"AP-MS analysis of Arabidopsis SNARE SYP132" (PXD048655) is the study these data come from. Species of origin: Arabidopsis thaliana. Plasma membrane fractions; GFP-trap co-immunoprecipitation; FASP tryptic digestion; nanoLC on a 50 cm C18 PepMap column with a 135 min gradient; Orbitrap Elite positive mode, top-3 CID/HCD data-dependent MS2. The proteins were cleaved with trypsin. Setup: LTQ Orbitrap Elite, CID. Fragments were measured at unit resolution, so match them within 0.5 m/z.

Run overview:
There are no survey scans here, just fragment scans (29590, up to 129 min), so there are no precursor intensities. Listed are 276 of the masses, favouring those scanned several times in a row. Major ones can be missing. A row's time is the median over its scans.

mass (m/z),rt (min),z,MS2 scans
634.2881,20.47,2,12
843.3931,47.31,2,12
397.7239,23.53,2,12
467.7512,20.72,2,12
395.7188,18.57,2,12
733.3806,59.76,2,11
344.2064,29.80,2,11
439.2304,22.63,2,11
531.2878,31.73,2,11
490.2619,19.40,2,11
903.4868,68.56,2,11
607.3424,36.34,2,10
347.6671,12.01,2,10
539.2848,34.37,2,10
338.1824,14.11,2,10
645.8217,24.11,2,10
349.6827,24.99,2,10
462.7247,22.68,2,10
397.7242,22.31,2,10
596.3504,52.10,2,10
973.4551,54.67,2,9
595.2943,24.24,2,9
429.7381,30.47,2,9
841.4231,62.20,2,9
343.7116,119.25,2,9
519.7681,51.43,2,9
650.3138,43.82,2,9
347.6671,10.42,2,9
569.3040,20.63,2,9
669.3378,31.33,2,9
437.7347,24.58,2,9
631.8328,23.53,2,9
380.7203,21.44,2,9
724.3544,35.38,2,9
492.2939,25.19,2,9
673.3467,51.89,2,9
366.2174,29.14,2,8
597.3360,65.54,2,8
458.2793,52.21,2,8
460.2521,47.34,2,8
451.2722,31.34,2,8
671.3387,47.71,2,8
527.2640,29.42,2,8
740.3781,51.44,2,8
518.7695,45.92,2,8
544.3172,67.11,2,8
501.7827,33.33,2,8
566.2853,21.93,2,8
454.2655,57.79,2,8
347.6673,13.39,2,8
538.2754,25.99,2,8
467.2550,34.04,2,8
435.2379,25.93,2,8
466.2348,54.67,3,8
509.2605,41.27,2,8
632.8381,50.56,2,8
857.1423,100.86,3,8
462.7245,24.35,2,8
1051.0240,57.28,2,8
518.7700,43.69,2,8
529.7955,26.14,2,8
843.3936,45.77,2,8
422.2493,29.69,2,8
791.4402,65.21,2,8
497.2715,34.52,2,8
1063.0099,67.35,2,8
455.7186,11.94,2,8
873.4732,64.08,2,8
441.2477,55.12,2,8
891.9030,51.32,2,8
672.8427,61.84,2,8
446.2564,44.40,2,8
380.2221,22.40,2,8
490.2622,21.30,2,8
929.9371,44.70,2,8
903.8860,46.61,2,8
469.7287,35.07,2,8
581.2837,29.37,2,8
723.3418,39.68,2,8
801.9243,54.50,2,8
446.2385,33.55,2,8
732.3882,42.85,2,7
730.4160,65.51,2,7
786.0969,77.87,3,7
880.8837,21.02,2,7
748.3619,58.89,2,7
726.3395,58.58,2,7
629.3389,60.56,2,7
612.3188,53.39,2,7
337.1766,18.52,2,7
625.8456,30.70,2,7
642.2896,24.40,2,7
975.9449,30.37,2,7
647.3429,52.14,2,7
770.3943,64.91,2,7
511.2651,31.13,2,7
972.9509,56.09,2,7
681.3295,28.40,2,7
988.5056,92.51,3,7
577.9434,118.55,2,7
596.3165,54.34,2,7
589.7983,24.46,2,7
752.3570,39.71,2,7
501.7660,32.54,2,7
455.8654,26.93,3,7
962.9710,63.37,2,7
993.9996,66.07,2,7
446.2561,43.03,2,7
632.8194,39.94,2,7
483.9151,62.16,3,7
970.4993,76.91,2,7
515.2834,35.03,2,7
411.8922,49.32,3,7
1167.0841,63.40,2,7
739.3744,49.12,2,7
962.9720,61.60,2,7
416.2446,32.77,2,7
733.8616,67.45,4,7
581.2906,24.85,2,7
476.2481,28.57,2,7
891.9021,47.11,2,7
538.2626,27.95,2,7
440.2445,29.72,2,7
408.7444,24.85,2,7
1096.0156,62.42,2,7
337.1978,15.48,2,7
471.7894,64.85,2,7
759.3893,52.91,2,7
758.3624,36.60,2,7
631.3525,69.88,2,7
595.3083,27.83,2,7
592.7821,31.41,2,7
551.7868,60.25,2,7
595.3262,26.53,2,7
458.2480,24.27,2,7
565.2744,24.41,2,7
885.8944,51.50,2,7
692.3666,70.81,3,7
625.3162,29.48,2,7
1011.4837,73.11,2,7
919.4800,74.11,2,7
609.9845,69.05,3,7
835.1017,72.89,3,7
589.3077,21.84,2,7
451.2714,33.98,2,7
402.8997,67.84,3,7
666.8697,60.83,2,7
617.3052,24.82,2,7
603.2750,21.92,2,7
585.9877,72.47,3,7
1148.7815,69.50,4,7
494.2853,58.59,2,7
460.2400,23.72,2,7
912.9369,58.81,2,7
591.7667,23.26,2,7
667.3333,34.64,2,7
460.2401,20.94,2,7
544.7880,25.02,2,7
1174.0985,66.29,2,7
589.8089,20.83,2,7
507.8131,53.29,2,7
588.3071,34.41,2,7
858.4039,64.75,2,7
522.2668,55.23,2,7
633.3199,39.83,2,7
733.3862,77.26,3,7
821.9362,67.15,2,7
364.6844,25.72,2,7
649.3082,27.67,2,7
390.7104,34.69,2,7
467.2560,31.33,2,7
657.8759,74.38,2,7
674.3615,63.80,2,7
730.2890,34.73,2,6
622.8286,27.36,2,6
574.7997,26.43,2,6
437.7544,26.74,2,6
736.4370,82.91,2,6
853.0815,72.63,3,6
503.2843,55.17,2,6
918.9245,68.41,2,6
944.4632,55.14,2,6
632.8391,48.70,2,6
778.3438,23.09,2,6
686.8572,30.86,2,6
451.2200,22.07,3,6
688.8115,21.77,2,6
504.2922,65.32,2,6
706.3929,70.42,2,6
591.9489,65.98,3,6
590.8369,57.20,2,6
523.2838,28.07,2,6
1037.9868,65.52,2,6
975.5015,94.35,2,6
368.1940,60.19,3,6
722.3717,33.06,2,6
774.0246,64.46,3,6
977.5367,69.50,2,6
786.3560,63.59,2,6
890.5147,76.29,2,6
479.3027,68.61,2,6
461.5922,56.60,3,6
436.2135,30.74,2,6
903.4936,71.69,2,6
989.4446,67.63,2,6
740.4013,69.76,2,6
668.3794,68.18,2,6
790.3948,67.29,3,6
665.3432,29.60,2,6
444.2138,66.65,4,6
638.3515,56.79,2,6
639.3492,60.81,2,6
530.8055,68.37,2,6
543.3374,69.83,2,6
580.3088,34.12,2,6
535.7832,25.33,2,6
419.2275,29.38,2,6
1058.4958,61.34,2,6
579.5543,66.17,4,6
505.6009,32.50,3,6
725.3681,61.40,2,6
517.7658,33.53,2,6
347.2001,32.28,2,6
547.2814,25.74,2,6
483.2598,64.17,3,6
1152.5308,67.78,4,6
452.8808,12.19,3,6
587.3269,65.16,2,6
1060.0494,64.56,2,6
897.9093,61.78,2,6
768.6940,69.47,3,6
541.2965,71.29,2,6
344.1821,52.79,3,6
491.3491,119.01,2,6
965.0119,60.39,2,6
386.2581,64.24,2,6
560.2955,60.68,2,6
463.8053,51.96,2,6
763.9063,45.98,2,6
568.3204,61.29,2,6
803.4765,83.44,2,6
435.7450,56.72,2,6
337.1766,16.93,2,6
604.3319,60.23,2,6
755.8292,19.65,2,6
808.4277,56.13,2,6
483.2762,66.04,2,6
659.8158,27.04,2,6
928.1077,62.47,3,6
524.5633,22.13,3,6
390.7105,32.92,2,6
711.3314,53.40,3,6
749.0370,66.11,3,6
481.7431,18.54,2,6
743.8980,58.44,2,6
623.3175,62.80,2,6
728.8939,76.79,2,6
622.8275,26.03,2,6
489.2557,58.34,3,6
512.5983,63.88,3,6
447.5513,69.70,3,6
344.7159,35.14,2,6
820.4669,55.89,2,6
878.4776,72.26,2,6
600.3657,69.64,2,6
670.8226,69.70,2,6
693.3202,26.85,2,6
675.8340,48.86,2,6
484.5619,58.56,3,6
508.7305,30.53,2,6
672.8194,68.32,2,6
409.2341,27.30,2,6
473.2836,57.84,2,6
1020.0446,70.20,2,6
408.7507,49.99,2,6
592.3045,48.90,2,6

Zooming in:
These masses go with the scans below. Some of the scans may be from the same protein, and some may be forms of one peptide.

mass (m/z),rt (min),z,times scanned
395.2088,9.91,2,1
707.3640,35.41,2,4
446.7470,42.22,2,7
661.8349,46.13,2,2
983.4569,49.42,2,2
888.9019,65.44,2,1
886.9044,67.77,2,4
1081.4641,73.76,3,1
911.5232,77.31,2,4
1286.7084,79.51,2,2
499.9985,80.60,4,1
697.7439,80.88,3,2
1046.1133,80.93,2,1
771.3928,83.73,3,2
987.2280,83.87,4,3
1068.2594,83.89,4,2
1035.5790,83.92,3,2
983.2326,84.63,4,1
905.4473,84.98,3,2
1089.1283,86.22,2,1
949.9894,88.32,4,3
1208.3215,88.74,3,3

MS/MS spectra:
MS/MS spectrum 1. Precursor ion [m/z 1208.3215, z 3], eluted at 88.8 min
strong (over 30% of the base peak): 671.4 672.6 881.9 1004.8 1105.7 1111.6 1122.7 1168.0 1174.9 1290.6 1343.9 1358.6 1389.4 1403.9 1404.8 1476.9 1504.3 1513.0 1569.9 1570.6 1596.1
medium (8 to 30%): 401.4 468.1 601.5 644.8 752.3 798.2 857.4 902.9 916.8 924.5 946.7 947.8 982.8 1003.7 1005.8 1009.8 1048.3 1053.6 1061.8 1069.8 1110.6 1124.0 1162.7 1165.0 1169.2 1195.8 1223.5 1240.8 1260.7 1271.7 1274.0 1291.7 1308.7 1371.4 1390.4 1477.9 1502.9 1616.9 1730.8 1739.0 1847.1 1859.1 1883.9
Putative IDs: {"VVSNRDPLKLPW(kyn)AELGIDIVIEGTGVFVDGPGAGK": "35%"}
Protein: Glyceraldehyde-3-phosphate dehydrogenase GAPB, chloroplastic (GAPB, P25857), if the peptide is right
Interpreted peaks: y7 = 601.5; y10 +VFV = 946.7; y11 +G = 1003.7; y14 +EGT = 1290.6; y15 +I = 1403.9; y16 +V = 1502.9; y16^2 = 752.3; y29^2 = 1476.9; b6 = 671.4; b9 +PLK = 1009.8; b10 +L = 1122.7; b18^2 = 1004.8; b20^2 +IV = 1110.6; b23^2 +IEG = 1260.7; b34^2 = 1739.0; b10-NH3 = 1105.7; y18 or b34-NH3^2 = 1730.8; y14 M+1 = 1291.7; y15 M+1 = 1404.8

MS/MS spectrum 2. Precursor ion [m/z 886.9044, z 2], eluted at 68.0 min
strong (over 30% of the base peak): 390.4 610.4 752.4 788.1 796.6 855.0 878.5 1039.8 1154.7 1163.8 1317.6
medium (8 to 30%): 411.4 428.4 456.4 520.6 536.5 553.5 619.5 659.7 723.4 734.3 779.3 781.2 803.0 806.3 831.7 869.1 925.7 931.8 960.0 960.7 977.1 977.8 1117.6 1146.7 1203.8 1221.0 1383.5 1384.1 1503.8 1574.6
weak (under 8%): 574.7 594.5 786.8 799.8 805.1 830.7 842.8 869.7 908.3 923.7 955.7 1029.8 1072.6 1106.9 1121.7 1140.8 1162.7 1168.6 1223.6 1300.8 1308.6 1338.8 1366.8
Putative IDs: {"VVAWYDNEWGYSQR": "99%"}
Protein: Glyceraldehyde-3-phosphate dehydrogenase GAPB, chloroplastic (GAPB, P25857)
Interpreted peaks: y3 +SQR = 390.4; y4 +Y = 553.5; y5 +G = 610.4; y6 +W = 796.6; y7 +E = 925.7; y8 +N = 1039.8; y8^2 = 520.6; y9 +D = 1154.7; y10 +Y = 1317.6; y10^2 = 659.7; y11 +W = 1503.8; y11^2 = 752.4; y12^2 +A = 788.1; b4 = 456.4; b5 +Y = 619.5; b6 +D = 734.3; b8 +NE = 977.8; b9 +W = 1163.8; b10 +G = 1221.0; y4-NH3 = 536.5; y10-NH3 = 1300.8; b7-H2O = 830.7; b7-NH3 = 831.7; b8-NH3 = 960.7; b9-NH3 = 1146.7; b10-NH3 = 1203.8; b11-NH3 = 1366.8; a4 = 428.4

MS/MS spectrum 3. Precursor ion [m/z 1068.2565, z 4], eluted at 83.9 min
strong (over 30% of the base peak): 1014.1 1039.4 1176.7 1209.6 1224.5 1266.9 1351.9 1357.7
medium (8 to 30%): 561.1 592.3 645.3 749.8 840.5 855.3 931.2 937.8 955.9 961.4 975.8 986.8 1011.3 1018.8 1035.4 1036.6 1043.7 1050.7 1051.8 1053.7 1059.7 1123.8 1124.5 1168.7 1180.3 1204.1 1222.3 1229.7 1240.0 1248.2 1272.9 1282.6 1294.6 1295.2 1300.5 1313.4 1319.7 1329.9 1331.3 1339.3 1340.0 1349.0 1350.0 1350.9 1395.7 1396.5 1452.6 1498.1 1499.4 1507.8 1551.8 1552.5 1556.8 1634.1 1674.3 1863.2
Putative IDs: {"VTGNTGDVNFYAQLIDDAEGLEKIENLQSHDN(deam)SEIYEK": "35%", "VTGNTGDVNFYAQLIDDAEGLEKIEN(deam)LQSHDNSEIYEK": "30%", "VTGNTGDVNFYAQLIDDAEGLEKIENLQ(deam)SHDNSEIYEK": "15%"}
Protein: Importin subunit alpha-2 (IMPA2, F4JL11), if the peptide is right
Interpreted peaks (best match): y17^2 = 1039.4; y19^3 +GL = 749.8; y21^2 +AE = 1224.5; y23^2 +DD = 1339.3; y26^3 +QLI = 1011.3; y27^2 +A = 1551.8; y31^3 = 1209.6; y33^3 +GD = 1266.9; y34^3 +T = 1300.5; y36^3 +GN = 1357.7; b7 = 645.3; b24^2 = 1282.6; b9-H2O = 840.5

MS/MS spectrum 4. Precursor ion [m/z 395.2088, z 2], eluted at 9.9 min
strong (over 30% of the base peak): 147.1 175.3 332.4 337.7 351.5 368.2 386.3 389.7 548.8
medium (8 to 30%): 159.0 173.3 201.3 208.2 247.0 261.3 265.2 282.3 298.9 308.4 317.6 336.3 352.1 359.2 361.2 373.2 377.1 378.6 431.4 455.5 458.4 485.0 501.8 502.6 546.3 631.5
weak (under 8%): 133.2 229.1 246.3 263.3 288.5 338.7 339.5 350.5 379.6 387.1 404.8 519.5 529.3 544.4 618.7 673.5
Putative IDs: {"GTEAVANK": "95%"}
Protein: Phosphoglycerate kinase 2, chloroplastic (At1g56190, P50318)
Interpreted peaks: y1 +K = 147.1; y2 +N = 261.3; y3 +A = 332.4; y4 +V = 431.4; y6 +EA = 631.5; b2 +GT = 159.0; b4 +EA = 359.2; b5 +V = 458.4; b6 +A = 529.3; parent-H2O^2 = 386.3

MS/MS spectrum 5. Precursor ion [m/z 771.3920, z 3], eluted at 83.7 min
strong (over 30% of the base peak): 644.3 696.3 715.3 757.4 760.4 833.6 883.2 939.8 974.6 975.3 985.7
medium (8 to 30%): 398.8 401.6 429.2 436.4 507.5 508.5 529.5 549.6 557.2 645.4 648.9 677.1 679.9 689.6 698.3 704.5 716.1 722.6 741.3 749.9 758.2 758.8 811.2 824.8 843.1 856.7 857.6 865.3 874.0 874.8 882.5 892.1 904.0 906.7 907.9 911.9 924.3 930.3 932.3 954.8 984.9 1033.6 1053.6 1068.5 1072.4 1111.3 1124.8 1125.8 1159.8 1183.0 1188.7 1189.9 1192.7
Putative IDs: {"GIGHAIVEEFAGFGAVIHTC(cam)AR": "99%"}
Protein: Tropinone reductase homolog At1g07440 (At1g07440, P0DKI3)
Interpreted peaks: y4 = 507.5; y5 +H = 644.3; y6 +I = 757.4; y7 +V = 856.7; y11 = 1188.7; y16^2 = 882.5; y18^2 +AI = 974.6; b5 = 436.4; b6 +I = 549.6; b9 +VEE = 906.7; b10 +F = 1053.6; b11 +A = 1124.8; y5 M+1 = 645.4; b11 M+1 = 1125.8

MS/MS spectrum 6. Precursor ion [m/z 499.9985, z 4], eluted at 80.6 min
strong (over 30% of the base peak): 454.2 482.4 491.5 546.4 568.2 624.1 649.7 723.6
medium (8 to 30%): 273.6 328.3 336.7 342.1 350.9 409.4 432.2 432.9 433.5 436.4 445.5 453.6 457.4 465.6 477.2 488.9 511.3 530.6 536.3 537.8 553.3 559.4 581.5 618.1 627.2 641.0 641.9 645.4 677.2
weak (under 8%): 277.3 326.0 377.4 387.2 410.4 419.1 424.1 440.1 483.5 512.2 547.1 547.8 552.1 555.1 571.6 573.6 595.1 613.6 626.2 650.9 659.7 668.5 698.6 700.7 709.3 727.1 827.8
Putative IDs: {"KSEHAFYLDW(kyn)AVHSFR": "90%"}
Protein: 5-methyltetrahydropteroyltriglutamate--homocysteine methyltransferase 1 (MS1, O50008)
Interpreted peaks: y3 +SFR = 409.4; y4 +H = 546.4; y5 +V = 645.4; y8^2 +DW(kyn)A = 511.3; y9^2 +L = 568.2; y10^2 +Y = 649.7; y10^3 = 433.5; y15^3 = 624.1; b4 = 482.4; b5 +A = 553.3; b6^2 +F = 350.9; b8^2 +YL = 488.9; b11^2 +DW(kyn)A = 677.2; b13^3 +VH = 530.6; b3-NH3 = 328.3; b5-NH3 = 536.3; y3 M+1 = 410.4; b4 M+1 = 483.5

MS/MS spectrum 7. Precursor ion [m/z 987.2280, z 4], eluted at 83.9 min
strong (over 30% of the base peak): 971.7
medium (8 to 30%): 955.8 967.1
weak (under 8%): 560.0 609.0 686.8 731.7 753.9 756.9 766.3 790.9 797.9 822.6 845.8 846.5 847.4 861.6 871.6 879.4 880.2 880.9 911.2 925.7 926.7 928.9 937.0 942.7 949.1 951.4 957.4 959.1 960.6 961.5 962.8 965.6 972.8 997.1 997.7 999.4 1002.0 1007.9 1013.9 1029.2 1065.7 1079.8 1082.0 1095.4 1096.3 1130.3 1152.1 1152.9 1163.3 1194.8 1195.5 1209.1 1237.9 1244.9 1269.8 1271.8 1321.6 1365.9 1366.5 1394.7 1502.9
Putative IDs: {"DATSEAIRDWVTNVETTHYILGSVAGPHPYPM(ox)M(ox)VR": "90%"}
Protein: Tryptophan synthase beta chain 1, chloroplastic (TSB1, P14671) (or a close relative)
Interpreted peaks: y7 = 925.7; y17^2 = 960.6; y20^2 +TTH = 1130.3; b25^2 = 1365.9

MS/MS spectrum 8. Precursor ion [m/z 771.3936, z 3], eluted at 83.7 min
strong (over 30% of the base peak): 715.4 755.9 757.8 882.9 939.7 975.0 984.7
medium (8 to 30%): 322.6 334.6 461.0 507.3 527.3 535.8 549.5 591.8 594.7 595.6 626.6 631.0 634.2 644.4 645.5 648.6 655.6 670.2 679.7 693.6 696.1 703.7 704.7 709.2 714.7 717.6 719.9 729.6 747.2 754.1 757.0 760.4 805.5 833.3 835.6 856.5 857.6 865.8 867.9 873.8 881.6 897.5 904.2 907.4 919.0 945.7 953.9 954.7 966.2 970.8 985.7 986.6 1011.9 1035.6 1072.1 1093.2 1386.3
Same precursor as scan 5 and at about the same time. Recurring here: scan 5's b6, y4, y5, y6, y7 and y16^2.
Putative IDs: {"GIGHAIVEEFAGFGAVIHTC(cam)AR": "99%"}
Protein: Tropinone reductase homolog At1g07440 (At1g07440, P0DKI3)
Interpreted peaks: y4 = 507.3; y5 +H = 644.4; y6 +I = 757.8; y7 +V = 856.5; y9 +GA = 984.7; y15^2 = 833.3; y16^2 +V = 882.9; b6 = 549.5; b7 +V = 648.6; b10^2 +EEF = 527.3; b14^2 = 693.6; b10-H2O = 1035.6; y7 M+1 = 857.6; y9 M+1 = 985.7

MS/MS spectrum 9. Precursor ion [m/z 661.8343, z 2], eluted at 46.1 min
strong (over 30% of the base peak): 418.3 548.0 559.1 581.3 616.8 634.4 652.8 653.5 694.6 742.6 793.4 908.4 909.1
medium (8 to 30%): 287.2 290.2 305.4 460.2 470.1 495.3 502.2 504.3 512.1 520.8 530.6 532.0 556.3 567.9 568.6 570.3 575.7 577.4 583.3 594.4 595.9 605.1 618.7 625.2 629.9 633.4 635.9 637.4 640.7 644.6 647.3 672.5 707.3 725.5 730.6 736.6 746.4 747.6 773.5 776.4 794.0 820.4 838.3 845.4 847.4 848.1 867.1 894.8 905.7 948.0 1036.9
Putative IDs: {"N(deam)GNQDVIYLSAK": "80%", "NGN(deam)QDVIYLSAK": "15%"}
Protein: hypothetical protein (AT9943_LOCUS15285, A0A7G2EYZ2) (or a close relative)
Interpreted peaks (best match): y3 +SAK = 305.4; y4 +L = 418.3; y5 +Y = 581.3; y6 +I = 694.6; y7 +V = 793.4; y8 +D = 908.4; b3 +N(deam)GN = 287.2; b7 = 742.6; a5 = 502.2; parent-H2O^2 = 652.8

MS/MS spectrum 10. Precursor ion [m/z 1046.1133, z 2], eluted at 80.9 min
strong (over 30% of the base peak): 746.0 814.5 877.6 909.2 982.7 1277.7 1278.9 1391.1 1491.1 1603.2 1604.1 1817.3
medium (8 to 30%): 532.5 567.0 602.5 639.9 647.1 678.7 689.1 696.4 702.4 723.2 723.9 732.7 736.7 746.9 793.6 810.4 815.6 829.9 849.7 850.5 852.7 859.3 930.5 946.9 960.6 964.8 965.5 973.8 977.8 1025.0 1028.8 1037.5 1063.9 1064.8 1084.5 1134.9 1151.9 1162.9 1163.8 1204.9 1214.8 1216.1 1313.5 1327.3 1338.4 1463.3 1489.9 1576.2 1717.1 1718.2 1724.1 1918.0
Putative IDs: {"LRVPTPNVSVVDLVINVEK": "99%"}
Protein: Glyceraldehyde-3-phosphate dehydrogenase GAPB, chloroplastic (GAPB, P25857)
Interpreted peaks: y5 = 602.5; y7 +LV = 814.5; y9 +VD = 1028.8; y11 +SV = 1214.8; b8 = 877.6; b9 +S = 964.8; b10 +V = 1063.9; b10^2 = 532.5; b11 +V = 1162.9; b12 +D = 1277.7; b13 +L = 1391.1; b14 +V = 1489.9; b15 +I = 1603.2; b16 +N = 1717.1; a8 = 849.7; parent-H2O^2 = 1037.5; y7 M+1 = 815.6; b11 M+1 = 1163.8

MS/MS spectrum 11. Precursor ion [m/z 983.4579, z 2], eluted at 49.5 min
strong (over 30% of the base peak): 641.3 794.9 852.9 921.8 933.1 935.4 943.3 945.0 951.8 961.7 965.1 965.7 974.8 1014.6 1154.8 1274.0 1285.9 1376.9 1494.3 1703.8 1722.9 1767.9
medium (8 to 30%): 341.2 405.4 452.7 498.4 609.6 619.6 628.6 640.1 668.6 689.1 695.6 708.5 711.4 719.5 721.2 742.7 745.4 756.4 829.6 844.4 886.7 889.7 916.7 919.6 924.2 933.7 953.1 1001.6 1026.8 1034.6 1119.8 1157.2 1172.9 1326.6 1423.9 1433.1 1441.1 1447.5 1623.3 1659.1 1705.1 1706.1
Putative IDs: {"TPN(deam)GYM(ox)LQQFENPANPK": "90%"}
Protein: Cysteine synthase 1 (OASA1, P47998) (or a close relative)
Interpreted peaks: y8 = 916.7; y10 +QQ = 1172.9; y11 +L = 1285.9; y15 = 1767.9; y16^2 +P = 933.1; b11 = 1326.6; b15 = 1722.9; y16-H2O^2 = 924.2; parent-H2O^2 = 974.8

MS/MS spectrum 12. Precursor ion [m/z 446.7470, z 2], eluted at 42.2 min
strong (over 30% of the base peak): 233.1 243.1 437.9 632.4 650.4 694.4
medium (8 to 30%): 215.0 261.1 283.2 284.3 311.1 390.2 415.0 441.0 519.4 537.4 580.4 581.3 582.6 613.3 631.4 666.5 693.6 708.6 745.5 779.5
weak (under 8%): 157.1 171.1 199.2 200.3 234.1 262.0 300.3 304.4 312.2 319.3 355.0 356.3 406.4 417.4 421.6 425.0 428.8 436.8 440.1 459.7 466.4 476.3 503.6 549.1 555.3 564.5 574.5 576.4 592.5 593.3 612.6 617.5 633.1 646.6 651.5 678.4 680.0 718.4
Putative IDs: {"LELAQYR": "90%"}
Protein: ATP synthase subunit alpha, mitochondrial (ATPA, P92549)
Interpreted peaks: y3 +QYR = 466.4; y4 +A = 537.4; y5 +L = 650.4; y6 +E = 779.5; b2 +LE = 243.1; b3 +L = 356.3; b5 +AQ = 555.3; b6 +Y = 718.4; y1-H2O = 157.1; a2 = 215.0; parent-H2O^2 = 437.9; y5 M+1 = 651.5

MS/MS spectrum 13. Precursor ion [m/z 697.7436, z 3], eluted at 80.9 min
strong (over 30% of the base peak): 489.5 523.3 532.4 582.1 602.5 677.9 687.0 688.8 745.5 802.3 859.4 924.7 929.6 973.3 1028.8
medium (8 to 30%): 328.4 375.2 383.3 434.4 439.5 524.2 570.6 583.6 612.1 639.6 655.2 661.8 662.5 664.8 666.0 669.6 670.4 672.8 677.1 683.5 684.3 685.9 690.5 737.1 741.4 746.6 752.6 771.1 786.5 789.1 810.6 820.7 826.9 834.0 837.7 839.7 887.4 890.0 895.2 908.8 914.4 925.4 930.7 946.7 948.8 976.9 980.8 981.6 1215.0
Same neutral mass as scan 10, in a different charge state and at about the same time. Recurring here: that scan's b10^2, y5, y9 and y11.
Putative IDs: {"LRVPTPNVSVVDLVINVEK": "99%"}
Protein: Glyceraldehyde-3-phosphate dehydrogenase GAPB, chloroplastic (GAPB, P25857)
Interpreted peaks: y4 = 489.5; y5 +I = 602.5; y8 +DLV = 929.6; y9 +V = 1028.8; y11 +SV = 1215.0; b6 = 664.8; b8^2 +NV = 439.5; b10^2 +SV = 532.4; b11^2 +V = 582.1; b12^2 +D = 639.6; b14^2 +LV = 745.5; b15^2 +I = 802.3; b16^2 +N = 859.4; b17^2 +V = 908.8; b18^2 +E = 973.3; y6-H2O = 683.5; b13-H2O^2 = 687.0; y8 M+1 = 930.7

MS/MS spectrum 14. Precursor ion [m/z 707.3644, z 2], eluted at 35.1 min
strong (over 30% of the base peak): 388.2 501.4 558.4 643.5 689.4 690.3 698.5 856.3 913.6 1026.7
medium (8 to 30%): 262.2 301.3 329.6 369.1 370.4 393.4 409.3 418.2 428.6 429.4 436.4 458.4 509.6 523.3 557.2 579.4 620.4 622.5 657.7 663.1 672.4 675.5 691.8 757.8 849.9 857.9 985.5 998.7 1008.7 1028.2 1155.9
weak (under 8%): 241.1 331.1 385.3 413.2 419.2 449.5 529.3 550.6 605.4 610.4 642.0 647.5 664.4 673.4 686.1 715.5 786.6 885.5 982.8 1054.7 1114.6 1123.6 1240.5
Putative IDs: {"AVEEGAAEVGIPSGK": "99%"}
Protein: Starch synthase 1, chloroplastic/amyloplastic (SS1, Q9FNF2)
Interpreted peaks: y4 = 388.2; y5 +I = 501.4; y6 +G = 558.4; y7 +V = 657.7; y7^2 = 329.6; y8 +E = 786.6; y11 +GAA = 985.5; y12 +E = 1114.6; y13^2 +E = 622.5; b4 = 429.4; b6 +GA = 557.2; b9 +AEV = 856.3; b10 +G = 913.6; b11 +I = 1026.7; b12 +P = 1123.6; y14-H2O^2 = 663.1; b7-H2O = 610.4; b11-H2O = 1008.7; a5 = 458.4; a6 = 529.3; a10 = 885.5; parent-H2O^2 = 698.5

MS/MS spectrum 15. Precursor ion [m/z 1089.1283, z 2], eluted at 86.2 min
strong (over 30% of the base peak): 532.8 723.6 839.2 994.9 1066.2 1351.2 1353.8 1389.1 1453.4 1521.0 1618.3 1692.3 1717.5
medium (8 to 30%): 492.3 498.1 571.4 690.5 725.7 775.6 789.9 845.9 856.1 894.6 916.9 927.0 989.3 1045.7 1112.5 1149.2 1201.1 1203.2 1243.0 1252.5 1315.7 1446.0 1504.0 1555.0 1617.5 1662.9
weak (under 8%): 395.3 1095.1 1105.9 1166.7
Putative IDs: {"SLFLVNDWHAGLVPILLAAK": "99%"}
Protein: Starch synthase 1, chloroplastic/amyloplastic (SS1, Q9FNF2)
Interpreted peaks: y7 = 725.7; y10 +GLV = 994.9; y10^2 = 498.1; y12 +HA = 1203.2; y13 +W = 1389.1; y14 +D = 1504.0; y15 +N = 1618.3; y18^2 +FLV = 989.3; y19^2 +L = 1045.7; b9 = 1112.5; b12 +AGL = 1353.8; b14^2 +VP = 775.6; b15 +I = 1662.9; b10-NH3 = 1166.7

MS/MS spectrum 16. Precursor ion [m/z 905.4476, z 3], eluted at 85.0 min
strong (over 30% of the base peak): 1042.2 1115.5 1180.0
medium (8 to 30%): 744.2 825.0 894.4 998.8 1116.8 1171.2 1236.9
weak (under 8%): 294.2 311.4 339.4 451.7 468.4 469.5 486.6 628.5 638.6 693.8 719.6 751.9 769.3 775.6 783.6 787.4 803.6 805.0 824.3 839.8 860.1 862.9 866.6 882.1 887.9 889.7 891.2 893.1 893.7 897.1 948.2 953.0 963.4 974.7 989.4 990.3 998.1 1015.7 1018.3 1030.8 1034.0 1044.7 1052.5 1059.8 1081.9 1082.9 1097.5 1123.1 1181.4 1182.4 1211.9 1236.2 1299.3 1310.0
Putative IDs: {"ENLEFSTDELVKEVENSISEFKK": "99%"}
Protein: Trigger factor-like protein TIG, Chloroplastic (TIG, Q8S9L5)
Interpreted peaks: y12^2 = 719.6; y17^2 = 998.1; y19^2 +FS = 1115.5; y20^2 +E = 1180.0; y21^2 +L = 1236.2

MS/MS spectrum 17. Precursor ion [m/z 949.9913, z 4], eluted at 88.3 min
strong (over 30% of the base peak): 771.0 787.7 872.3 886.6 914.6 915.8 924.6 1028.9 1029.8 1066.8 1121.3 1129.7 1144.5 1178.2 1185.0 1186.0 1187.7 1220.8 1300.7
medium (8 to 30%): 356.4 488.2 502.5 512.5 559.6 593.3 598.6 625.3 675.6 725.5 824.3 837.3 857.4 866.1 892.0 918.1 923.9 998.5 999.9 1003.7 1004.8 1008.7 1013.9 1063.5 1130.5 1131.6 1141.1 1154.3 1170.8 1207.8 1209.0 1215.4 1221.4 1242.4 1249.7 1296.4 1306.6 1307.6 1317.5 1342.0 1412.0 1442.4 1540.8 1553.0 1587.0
Putative IDs: {"HETC(cam)YQIALAIKDEVEDLEKGGIGVIQIDEAALR": "90%"}
Protein: 5-methyltetrahydropteroyltriglutamate--homocysteine methyltransferase 1 (MS1, O50008) (or a close relative)
Interpreted peaks: y5 = 559.6; y7 +ID = 787.7; y8 +Q = 915.8; y9 +I = 1028.9; y11 +GV = 1185.0; y11^2 = 593.3; y14 +GGI = 1412.0; y17^2 +LEK = 892.0; y19^2 +ED = 1013.9; y20^2 +V = 1063.5; b8 = 1003.7; b8^2 = 502.5; b10 +LA = 1187.7; b11 +I = 1300.7; b14^2 +KDE = 837.3; b15^2 +V = 886.6; b17^2 +ED = 1008.7; b19^2 +LE = 1129.7; b7-H2O = 914.6; b17-H2O^2 = 999.9; b10-NH3 or b32^3 = 1170.8; y9 M+1 = 1029.8

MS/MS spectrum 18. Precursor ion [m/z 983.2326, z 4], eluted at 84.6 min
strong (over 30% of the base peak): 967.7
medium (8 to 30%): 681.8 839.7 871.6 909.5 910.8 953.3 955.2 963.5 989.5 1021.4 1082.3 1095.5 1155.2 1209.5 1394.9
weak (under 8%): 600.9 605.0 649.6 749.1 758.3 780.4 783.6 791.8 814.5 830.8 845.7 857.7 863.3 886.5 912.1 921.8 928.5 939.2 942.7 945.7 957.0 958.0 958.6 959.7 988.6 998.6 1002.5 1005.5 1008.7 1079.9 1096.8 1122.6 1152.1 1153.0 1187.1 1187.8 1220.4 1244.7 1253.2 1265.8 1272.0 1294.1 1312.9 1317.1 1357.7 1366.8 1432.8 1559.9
Putative IDs: {"DATSEAIRDWVTNVETTHYILGSVAGPHPYPM(ox)MVR": "50%", "DATSEAIRDWVTNVETTHYILGSVAGPHPYPMM(ox)VR": "40%"}
Protein: Tryptophan synthase beta chain 1, chloroplastic (TSB1, P14671) (or a close relative)
Interpreted peaks (best match): y7 = 909.5; y18^2 = 1021.4; b11 = 1244.7; b19^2 = 1095.5; b20^2 +I = 1152.1; b25^3 = 910.8; b29^2 = 1559.9

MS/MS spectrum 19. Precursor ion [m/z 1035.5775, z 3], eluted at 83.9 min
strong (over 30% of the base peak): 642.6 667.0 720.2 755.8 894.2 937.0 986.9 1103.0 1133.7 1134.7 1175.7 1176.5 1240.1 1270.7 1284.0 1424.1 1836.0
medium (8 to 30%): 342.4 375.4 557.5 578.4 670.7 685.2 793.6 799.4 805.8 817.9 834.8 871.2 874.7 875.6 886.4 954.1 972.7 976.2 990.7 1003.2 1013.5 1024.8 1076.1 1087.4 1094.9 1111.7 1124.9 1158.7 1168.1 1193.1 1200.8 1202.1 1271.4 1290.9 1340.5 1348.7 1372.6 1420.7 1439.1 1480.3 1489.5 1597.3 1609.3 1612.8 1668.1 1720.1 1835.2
Putative IDs: {"VVVELSKEELIQAAVLLHPSFVNVDDIK": "90%"}
Protein: Dienelactone hydrolase domain-containing protein (At3g23600, A0A654FBX6)
Interpreted peaks: y3 +DIK = 375.4; y10 = 1133.7; y11 +H = 1270.7; y21^2 = 1175.7; y22^2 +K = 1240.1; b9 = 1013.5; b13^2 = 720.2; b14^2 +A = 755.8; b17 +VLL = 1835.2; b18^2 +H = 986.9; b22^2 = 1202.1; b27^2 = 1480.3; y16-H2O = 1720.1

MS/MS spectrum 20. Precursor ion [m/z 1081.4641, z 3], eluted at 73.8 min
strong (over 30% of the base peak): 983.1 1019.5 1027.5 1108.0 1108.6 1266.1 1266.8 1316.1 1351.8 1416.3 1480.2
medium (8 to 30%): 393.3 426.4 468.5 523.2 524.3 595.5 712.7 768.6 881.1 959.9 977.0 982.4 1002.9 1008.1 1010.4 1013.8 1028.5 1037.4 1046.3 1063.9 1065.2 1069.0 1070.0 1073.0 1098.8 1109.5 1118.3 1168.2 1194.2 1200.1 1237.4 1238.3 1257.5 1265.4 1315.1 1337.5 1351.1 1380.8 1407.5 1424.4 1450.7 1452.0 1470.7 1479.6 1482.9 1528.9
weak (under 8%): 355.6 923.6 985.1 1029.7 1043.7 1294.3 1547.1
Putative IDs: {"WPGAEAVGSGDPLEDFCKTNPADEECKVYD": "99%"}
Protein: Glyceraldehyde-3-phosphate dehydrogenase GAPB, chloroplastic (GAPB, P25857)
Interpreted peaks: y4 = 524.3; y19^2 = 1108.6; y23^2 = 1266.8; y24^2 +V = 1316.1; y25^2 +A = 1351.8; y26^2 +E = 1416.3; y27^2 +A = 1452.0; y28^2 +G = 1480.2; y29^2 +P = 1528.9; y29^3 = 1019.5; b11 = 1027.5; b13 +PL = 1237.4; b27^2 = 1424.4; b28^3 +V = 983.1; y8-H2O = 982.4; b5-H2O = 523.2; b11 M+1 = 1028.5

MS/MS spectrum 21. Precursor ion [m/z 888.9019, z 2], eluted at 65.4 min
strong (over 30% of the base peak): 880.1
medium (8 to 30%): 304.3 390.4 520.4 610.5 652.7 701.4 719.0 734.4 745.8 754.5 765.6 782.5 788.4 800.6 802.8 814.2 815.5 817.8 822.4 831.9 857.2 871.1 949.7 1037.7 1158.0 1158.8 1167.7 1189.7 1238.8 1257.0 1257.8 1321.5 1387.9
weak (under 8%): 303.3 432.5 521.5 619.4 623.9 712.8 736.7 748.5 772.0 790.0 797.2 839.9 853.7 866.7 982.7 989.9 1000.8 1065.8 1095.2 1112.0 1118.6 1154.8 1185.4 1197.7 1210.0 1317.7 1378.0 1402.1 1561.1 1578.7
Compared with scan 2, this peptide measures about 3.99 Da heavier. Recurring here: that scan's b5, b6, y3 and y5. Moved by the same mass, divided by the ion's charge: that scan's b9 to 1167.7, y6 to 800.6, y10 to 1321.5, y11^2 to 754.5, y12^2 to 790.0.
Putative IDs: {"VVAWYDNEW(kyn)GYSQR": "90%"}
Protein: Glyceraldehyde-3-phosphate dehydrogenase GAPB, chloroplastic (GAPB, P25857)
Interpreted peaks: y2 +QR = 303.3; y3 +S = 390.4; y5 +GY = 610.5; y6 +W(kyn) = 800.6; y10 = 1321.5; y11^2 +W = 754.5; y12 +A = 1578.7; y12^2 = 790.0; y13^2 +V = 839.9; b5 = 619.4; b6 +D = 734.4; b9 +NEW(kyn) = 1167.7; b11 +GY = 1387.9; y6-H2O = 782.5; parent-H2O^2 = 880.1

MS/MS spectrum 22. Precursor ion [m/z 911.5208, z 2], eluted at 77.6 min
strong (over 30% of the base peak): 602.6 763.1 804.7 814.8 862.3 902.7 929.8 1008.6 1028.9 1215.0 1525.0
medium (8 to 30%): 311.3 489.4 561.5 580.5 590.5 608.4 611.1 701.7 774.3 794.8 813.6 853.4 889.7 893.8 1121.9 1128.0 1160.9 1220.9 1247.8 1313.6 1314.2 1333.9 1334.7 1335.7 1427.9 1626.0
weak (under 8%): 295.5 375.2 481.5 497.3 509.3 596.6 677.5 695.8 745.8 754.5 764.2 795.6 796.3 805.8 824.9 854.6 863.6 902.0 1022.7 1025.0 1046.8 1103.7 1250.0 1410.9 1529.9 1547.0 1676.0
Compared with scan 13, this peptide measures about 269.18 Da lighter. The peaks in common include scan 13's y4, y5, y8, y9 and y11.
Putative IDs: {"VPTPNVSVVDLVINVEK": "99%"}
Protein: Glyceraldehyde-3-phosphate dehydrogenase GAPB, chloroplastic (GAPB, P25857)
Interpreted peaks: y3 +VEK = 375.2; y4 +N = 489.4; y5 +I = 602.6; y6 +V = 701.7; y7 +L = 814.8; y8 +D = 929.8; y9 +V = 1028.9; y10 +V = 1128.0; y11 +S = 1215.0; y12 +V = 1314.2; y13 +N = 1427.9; y14 +P = 1525.0; y14^2 = 763.1; y15 +T = 1626.0; y15^2 = 813.6; y16^2 +P = 862.3; b7 = 695.8; b8 +V = 794.8; b9 +V = 893.8; b10 +D = 1008.6; b11 +L = 1121.9; b12 +V = 1220.9; b13 +I = 1333.9; b15 +NV = 1547.0; b16 +E = 1676.0; y15-H2O^2 = 804.7; y16-H2O^2 = 853.4; b6-H2O = 590.5; b7-H2O = 677.5; b15-NH3 = 1529.9; a5 = 481.5; a6 = 580.5; parent-H2O^2 = 902.7; b8 M+1 = 795.6

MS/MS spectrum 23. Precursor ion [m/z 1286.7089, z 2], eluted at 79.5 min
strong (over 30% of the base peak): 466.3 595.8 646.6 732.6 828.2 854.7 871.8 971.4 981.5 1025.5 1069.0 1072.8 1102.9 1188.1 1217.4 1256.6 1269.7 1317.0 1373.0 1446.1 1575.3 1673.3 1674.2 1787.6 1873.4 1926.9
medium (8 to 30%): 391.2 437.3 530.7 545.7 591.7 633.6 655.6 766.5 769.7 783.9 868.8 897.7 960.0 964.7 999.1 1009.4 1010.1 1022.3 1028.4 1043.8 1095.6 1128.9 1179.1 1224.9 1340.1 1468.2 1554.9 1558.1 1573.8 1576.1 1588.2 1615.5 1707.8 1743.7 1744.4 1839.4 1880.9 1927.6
Putative IDs: {"AQGLSVGSSLVEEDKLELATTLLAK": "90%"}
Protein: Phosphoglycerate kinase 2, chloroplastic (At1g56190, P50318)
Interpreted peaks: y5 = 545.7; y6 +T = 646.6; y9 +ELA = 960.0; y10 +L = 1072.8; y15 = 1673.3; y17 +SL = 1873.4; y19^2 +GS = 1009.4; b12 = 1128.9; b14 +ED = 1373.0; b9-H2O = 769.7

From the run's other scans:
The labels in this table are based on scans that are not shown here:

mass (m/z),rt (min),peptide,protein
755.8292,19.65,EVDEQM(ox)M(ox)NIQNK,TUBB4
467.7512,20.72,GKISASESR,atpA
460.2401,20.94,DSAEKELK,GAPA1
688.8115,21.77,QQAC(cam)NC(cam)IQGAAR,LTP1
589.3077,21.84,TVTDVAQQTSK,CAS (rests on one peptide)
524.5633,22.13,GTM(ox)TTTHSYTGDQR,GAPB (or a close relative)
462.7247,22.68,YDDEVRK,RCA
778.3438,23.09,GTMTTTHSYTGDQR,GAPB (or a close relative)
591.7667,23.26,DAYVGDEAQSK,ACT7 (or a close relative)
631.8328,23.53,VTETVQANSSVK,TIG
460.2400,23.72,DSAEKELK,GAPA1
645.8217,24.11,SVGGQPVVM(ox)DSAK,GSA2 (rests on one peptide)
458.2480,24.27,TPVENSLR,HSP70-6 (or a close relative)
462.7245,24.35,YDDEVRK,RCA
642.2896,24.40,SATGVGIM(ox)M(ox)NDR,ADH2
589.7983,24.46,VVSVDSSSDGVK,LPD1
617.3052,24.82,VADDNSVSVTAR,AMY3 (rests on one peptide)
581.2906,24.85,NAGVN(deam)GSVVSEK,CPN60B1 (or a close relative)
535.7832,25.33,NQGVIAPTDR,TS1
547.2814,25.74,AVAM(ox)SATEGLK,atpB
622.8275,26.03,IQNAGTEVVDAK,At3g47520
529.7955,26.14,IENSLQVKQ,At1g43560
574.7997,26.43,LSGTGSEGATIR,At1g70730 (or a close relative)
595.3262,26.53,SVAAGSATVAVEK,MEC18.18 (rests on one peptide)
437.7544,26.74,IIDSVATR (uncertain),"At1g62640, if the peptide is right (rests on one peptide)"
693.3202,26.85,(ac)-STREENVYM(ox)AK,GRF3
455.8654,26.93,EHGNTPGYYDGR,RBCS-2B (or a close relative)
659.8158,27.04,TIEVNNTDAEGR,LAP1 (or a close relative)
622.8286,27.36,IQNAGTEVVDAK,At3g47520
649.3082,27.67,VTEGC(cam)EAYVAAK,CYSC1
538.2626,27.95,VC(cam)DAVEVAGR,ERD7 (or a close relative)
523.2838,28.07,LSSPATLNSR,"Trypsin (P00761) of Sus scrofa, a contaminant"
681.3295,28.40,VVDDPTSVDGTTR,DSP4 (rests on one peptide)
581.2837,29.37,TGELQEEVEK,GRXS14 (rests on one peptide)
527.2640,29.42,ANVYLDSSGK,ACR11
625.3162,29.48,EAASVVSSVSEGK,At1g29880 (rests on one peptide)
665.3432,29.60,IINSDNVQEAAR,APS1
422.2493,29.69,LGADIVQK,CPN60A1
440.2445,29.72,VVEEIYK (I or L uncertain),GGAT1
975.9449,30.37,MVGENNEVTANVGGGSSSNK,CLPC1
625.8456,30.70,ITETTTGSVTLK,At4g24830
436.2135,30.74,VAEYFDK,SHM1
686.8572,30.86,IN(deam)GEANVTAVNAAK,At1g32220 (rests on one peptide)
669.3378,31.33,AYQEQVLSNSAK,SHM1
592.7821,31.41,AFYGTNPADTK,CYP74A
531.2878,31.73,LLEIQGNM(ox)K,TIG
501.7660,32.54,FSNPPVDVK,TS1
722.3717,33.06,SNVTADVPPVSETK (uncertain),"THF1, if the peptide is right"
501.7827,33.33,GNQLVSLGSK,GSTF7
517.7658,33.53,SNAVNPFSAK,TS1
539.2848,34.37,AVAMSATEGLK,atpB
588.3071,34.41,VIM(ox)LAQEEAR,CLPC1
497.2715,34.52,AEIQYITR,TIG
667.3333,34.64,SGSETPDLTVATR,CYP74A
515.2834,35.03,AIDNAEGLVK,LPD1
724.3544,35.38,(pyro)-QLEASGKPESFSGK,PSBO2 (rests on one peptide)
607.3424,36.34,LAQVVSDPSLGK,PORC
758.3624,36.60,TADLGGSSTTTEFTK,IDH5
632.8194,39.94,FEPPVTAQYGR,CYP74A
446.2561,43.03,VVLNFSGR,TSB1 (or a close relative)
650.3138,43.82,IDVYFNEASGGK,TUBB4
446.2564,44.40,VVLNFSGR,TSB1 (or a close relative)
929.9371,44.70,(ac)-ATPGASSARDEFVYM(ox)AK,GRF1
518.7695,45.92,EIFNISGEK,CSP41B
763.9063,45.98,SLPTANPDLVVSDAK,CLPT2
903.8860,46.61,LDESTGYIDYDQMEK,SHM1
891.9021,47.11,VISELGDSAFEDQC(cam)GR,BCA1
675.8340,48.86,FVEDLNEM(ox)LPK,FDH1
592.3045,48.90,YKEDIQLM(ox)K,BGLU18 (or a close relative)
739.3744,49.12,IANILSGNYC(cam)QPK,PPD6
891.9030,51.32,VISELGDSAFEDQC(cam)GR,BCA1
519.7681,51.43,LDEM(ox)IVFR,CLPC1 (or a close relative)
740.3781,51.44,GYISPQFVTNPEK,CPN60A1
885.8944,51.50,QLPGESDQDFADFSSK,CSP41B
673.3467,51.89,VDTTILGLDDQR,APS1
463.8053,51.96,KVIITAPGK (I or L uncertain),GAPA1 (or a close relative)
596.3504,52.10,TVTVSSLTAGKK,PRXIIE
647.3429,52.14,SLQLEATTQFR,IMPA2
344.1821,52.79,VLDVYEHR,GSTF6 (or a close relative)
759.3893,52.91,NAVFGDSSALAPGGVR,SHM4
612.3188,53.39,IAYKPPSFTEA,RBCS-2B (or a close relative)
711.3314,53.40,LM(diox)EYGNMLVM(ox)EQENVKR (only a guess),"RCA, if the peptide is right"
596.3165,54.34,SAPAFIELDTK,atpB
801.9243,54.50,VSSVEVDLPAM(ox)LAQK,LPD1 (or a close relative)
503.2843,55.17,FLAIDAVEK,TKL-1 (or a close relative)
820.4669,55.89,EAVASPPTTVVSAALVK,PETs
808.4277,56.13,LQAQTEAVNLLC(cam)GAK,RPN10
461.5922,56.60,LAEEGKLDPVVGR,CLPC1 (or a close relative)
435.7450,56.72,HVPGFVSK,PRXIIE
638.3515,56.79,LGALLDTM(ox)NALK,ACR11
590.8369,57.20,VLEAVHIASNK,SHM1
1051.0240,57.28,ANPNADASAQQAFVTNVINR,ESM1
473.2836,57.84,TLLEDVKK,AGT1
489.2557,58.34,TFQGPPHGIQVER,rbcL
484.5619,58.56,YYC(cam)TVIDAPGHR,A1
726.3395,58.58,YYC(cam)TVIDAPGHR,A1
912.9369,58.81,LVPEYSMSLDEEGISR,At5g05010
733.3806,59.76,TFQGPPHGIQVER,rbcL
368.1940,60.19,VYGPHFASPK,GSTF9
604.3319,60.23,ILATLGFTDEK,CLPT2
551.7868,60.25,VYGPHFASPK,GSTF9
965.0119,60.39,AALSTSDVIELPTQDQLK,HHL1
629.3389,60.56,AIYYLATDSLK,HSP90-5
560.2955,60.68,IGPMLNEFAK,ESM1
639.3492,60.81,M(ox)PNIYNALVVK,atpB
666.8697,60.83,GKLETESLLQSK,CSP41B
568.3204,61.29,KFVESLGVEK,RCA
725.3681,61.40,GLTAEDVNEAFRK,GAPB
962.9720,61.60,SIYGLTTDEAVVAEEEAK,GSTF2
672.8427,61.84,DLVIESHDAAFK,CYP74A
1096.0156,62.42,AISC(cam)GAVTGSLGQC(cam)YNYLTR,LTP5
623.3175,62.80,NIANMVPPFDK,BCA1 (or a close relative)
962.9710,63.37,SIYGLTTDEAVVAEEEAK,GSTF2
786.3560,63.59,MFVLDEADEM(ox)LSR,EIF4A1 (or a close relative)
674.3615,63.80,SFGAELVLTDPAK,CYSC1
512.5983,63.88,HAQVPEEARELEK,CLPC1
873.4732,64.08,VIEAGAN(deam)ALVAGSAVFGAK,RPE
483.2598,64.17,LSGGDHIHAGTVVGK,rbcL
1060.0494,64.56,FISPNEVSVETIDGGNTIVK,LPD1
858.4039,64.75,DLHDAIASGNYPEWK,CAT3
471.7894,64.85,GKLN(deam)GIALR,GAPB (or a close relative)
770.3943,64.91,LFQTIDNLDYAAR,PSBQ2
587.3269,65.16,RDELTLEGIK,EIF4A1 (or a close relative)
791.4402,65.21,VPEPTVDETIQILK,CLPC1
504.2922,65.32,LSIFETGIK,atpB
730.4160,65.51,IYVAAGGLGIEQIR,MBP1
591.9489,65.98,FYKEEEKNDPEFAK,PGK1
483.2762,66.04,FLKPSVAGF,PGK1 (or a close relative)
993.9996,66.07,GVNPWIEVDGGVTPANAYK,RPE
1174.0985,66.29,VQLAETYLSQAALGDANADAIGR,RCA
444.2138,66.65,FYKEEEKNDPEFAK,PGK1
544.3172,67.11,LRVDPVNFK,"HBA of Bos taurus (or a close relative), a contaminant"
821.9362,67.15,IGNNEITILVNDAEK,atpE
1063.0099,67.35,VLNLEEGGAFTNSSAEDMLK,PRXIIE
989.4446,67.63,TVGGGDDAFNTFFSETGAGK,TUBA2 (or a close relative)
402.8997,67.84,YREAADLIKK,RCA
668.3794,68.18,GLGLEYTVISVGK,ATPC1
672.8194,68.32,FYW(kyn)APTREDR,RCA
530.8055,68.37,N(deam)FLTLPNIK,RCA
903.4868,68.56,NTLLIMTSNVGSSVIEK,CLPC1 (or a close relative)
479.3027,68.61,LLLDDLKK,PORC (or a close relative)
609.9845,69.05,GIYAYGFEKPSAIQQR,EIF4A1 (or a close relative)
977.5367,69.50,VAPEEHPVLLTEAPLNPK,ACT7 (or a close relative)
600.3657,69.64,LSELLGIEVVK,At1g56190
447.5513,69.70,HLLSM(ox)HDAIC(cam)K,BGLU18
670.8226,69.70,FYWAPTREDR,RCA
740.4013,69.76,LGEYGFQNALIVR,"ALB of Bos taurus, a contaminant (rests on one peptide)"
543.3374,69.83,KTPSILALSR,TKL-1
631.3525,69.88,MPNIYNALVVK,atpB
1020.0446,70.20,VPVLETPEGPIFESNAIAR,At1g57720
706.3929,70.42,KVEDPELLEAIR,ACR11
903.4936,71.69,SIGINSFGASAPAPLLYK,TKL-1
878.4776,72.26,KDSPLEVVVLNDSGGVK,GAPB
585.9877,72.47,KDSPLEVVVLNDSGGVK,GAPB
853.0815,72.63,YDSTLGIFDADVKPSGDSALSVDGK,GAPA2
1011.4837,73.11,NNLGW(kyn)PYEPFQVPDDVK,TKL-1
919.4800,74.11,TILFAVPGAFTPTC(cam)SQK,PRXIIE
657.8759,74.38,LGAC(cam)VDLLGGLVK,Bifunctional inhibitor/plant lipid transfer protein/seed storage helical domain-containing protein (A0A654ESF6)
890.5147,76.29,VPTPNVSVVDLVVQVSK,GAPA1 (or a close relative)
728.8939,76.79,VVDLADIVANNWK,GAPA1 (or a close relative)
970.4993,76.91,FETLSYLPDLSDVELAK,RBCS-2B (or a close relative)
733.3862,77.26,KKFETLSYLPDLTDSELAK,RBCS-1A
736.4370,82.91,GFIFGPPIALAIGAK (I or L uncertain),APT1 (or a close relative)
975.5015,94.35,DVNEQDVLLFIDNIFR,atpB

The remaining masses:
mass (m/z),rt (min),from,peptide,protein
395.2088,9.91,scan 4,GTEAVANK,At1g56190
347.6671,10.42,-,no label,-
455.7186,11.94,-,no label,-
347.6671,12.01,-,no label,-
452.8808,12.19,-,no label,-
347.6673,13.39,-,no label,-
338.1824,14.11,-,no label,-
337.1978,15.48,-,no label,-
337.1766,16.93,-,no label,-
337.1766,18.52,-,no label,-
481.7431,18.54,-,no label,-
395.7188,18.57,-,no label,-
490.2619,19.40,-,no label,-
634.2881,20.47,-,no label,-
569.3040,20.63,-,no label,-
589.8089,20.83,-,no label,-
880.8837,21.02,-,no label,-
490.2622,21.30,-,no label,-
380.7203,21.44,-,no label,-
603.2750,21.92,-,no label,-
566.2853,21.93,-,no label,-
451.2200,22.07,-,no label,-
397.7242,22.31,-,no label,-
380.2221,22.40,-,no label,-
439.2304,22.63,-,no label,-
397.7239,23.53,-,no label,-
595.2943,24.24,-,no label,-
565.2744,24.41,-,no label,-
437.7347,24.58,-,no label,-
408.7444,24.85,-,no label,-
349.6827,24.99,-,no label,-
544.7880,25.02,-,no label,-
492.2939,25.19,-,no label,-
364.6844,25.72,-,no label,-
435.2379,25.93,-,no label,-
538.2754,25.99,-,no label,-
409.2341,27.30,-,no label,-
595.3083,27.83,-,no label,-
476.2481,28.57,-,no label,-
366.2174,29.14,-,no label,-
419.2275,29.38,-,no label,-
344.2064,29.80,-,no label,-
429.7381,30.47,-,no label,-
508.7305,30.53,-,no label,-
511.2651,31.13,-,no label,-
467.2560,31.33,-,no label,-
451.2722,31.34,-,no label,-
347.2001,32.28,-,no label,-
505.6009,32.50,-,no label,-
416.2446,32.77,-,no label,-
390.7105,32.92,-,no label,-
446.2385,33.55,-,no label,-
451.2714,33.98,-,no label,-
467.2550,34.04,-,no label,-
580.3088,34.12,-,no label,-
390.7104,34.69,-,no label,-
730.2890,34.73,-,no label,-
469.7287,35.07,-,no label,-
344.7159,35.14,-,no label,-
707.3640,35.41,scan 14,AVEEGAAEVGIPSGK,SS1
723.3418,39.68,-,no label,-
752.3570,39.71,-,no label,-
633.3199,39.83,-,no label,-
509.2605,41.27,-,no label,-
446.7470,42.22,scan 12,LELAQYR,ATPA
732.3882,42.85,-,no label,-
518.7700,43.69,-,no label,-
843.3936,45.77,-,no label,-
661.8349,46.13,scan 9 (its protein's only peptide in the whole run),N(deam)GNQDVIYLSAK (site uncertain),hypothetical protein (A0A7G2EYZ2) (or a close relative) (rests on one peptide)
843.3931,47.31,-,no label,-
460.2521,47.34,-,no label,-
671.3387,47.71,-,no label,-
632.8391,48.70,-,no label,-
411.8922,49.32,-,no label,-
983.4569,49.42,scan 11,TPN(deam)GYM(ox)LQQFENPANPK,OASA1 (or a close relative)
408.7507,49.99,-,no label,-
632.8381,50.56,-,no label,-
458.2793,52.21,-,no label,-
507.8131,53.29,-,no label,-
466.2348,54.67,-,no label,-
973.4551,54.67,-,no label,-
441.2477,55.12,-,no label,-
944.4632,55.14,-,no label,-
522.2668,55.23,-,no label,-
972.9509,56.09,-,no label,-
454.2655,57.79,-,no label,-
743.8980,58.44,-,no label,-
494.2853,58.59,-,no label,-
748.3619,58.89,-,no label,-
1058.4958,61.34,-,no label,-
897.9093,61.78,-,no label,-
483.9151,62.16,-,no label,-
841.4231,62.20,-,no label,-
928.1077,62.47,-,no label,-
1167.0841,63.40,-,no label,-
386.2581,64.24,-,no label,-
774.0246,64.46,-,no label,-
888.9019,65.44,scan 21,VVAWYDNEW(kyn)GYSQR,GAPB
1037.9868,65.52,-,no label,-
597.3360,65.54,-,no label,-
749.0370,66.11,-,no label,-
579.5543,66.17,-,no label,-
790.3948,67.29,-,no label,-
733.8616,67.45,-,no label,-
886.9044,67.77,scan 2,VVAWYDNEWGYSQR,GAPB
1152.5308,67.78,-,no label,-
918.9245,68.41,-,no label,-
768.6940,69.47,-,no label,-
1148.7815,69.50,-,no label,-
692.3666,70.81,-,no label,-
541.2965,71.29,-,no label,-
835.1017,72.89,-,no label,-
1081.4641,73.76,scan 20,WPGAEAVGSGDPLEDFCKTNPADEECKVYD,GAPB
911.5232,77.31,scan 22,VPTPNVSVVDLVINVEK,GAPB
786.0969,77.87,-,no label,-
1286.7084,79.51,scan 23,AQGLSVGSSLVEEDKLELATTLLAK,At1g56190
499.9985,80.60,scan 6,KSEHAFYLDW(kyn)AVHSFR,MS1
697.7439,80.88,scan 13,LRVPTPNVSVVDLVINVEK,GAPB
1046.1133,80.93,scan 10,LRVPTPNVSVVDLVINVEK,GAPB
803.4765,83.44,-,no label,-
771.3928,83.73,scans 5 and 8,GIGHAIVEEFAGFGAVIHTC(cam)AR,At1g07440
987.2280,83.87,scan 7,DATSEAIRDWVTNVETTHYILGSVAGPHPYPM(ox)M(ox)VR,TSB1 (or a close relative)
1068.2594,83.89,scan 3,VTGNTGDVNFYAQLIDDAEGLEKIENLQSHDN(deam)SEIYEK (only a guess),"IMPA2, if the peptide is right"
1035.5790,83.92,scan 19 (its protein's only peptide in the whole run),VVVELSKEELIQAAVLLHPSFVNVDDIK,Dienelactone hydrolase domain-containing protein (A0A654FBX6) (rests on one peptide)
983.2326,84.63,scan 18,DATSEAIRDWVTNVETTHYILGSVAGPHPYPM(ox)MVR (site uncertain),TSB1 (or a close relative)
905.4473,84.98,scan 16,ENLEFSTDELVKEVENSISEFKK,TIG
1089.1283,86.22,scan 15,SLFLVNDWHAGLVPILLAAK,SS1
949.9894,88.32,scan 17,HETC(cam)YQIALAIKDEVEDLEKGGIGVIQIDEAALR,MS1 (or a close relative)
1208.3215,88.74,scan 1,VVSNRDPLKLPW(kyn)AELGIDIVIEGTGVFVDGPGAGK (only a guess),"GAPB, if the peptide is right"
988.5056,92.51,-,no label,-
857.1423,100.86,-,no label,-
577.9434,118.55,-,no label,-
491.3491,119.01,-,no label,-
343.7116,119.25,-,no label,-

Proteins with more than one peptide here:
- Scans 2, 10, 13, 20, 21 and 22: 4 peptides of Glyceraldehyde-3-phosphate dehydrogenase GAPB, chloroplastic (GAPB, P25857). These scans cover residues 315-333, 393-406 and 418-447 of its 447 residues. Scan 1 may belong here too.
- Scans 4 and 23: 2 peptides of Phosphoglycerate kinase 2, chloroplastic (At1g56190, P50318). These scans cover residues 305-329 and 407-414 of its 478 residues.
- Scans 6 and 17: 2 peptides of 5-methyltetrahydropteroyltriglutamate--homocysteine methyltransferase 1 (MS1, O50008). These scans cover residues 577-610 and 617-632 of its 765 residues. 1 of the peptides could also come from a close relative.
- Scans 14 and 15: 2 peptides of Starch synthase 1, chloroplastic/amyloplastic (SS1, Q9FNF2). These scans cover residues 123-137 and 282-301 of its 652 residues.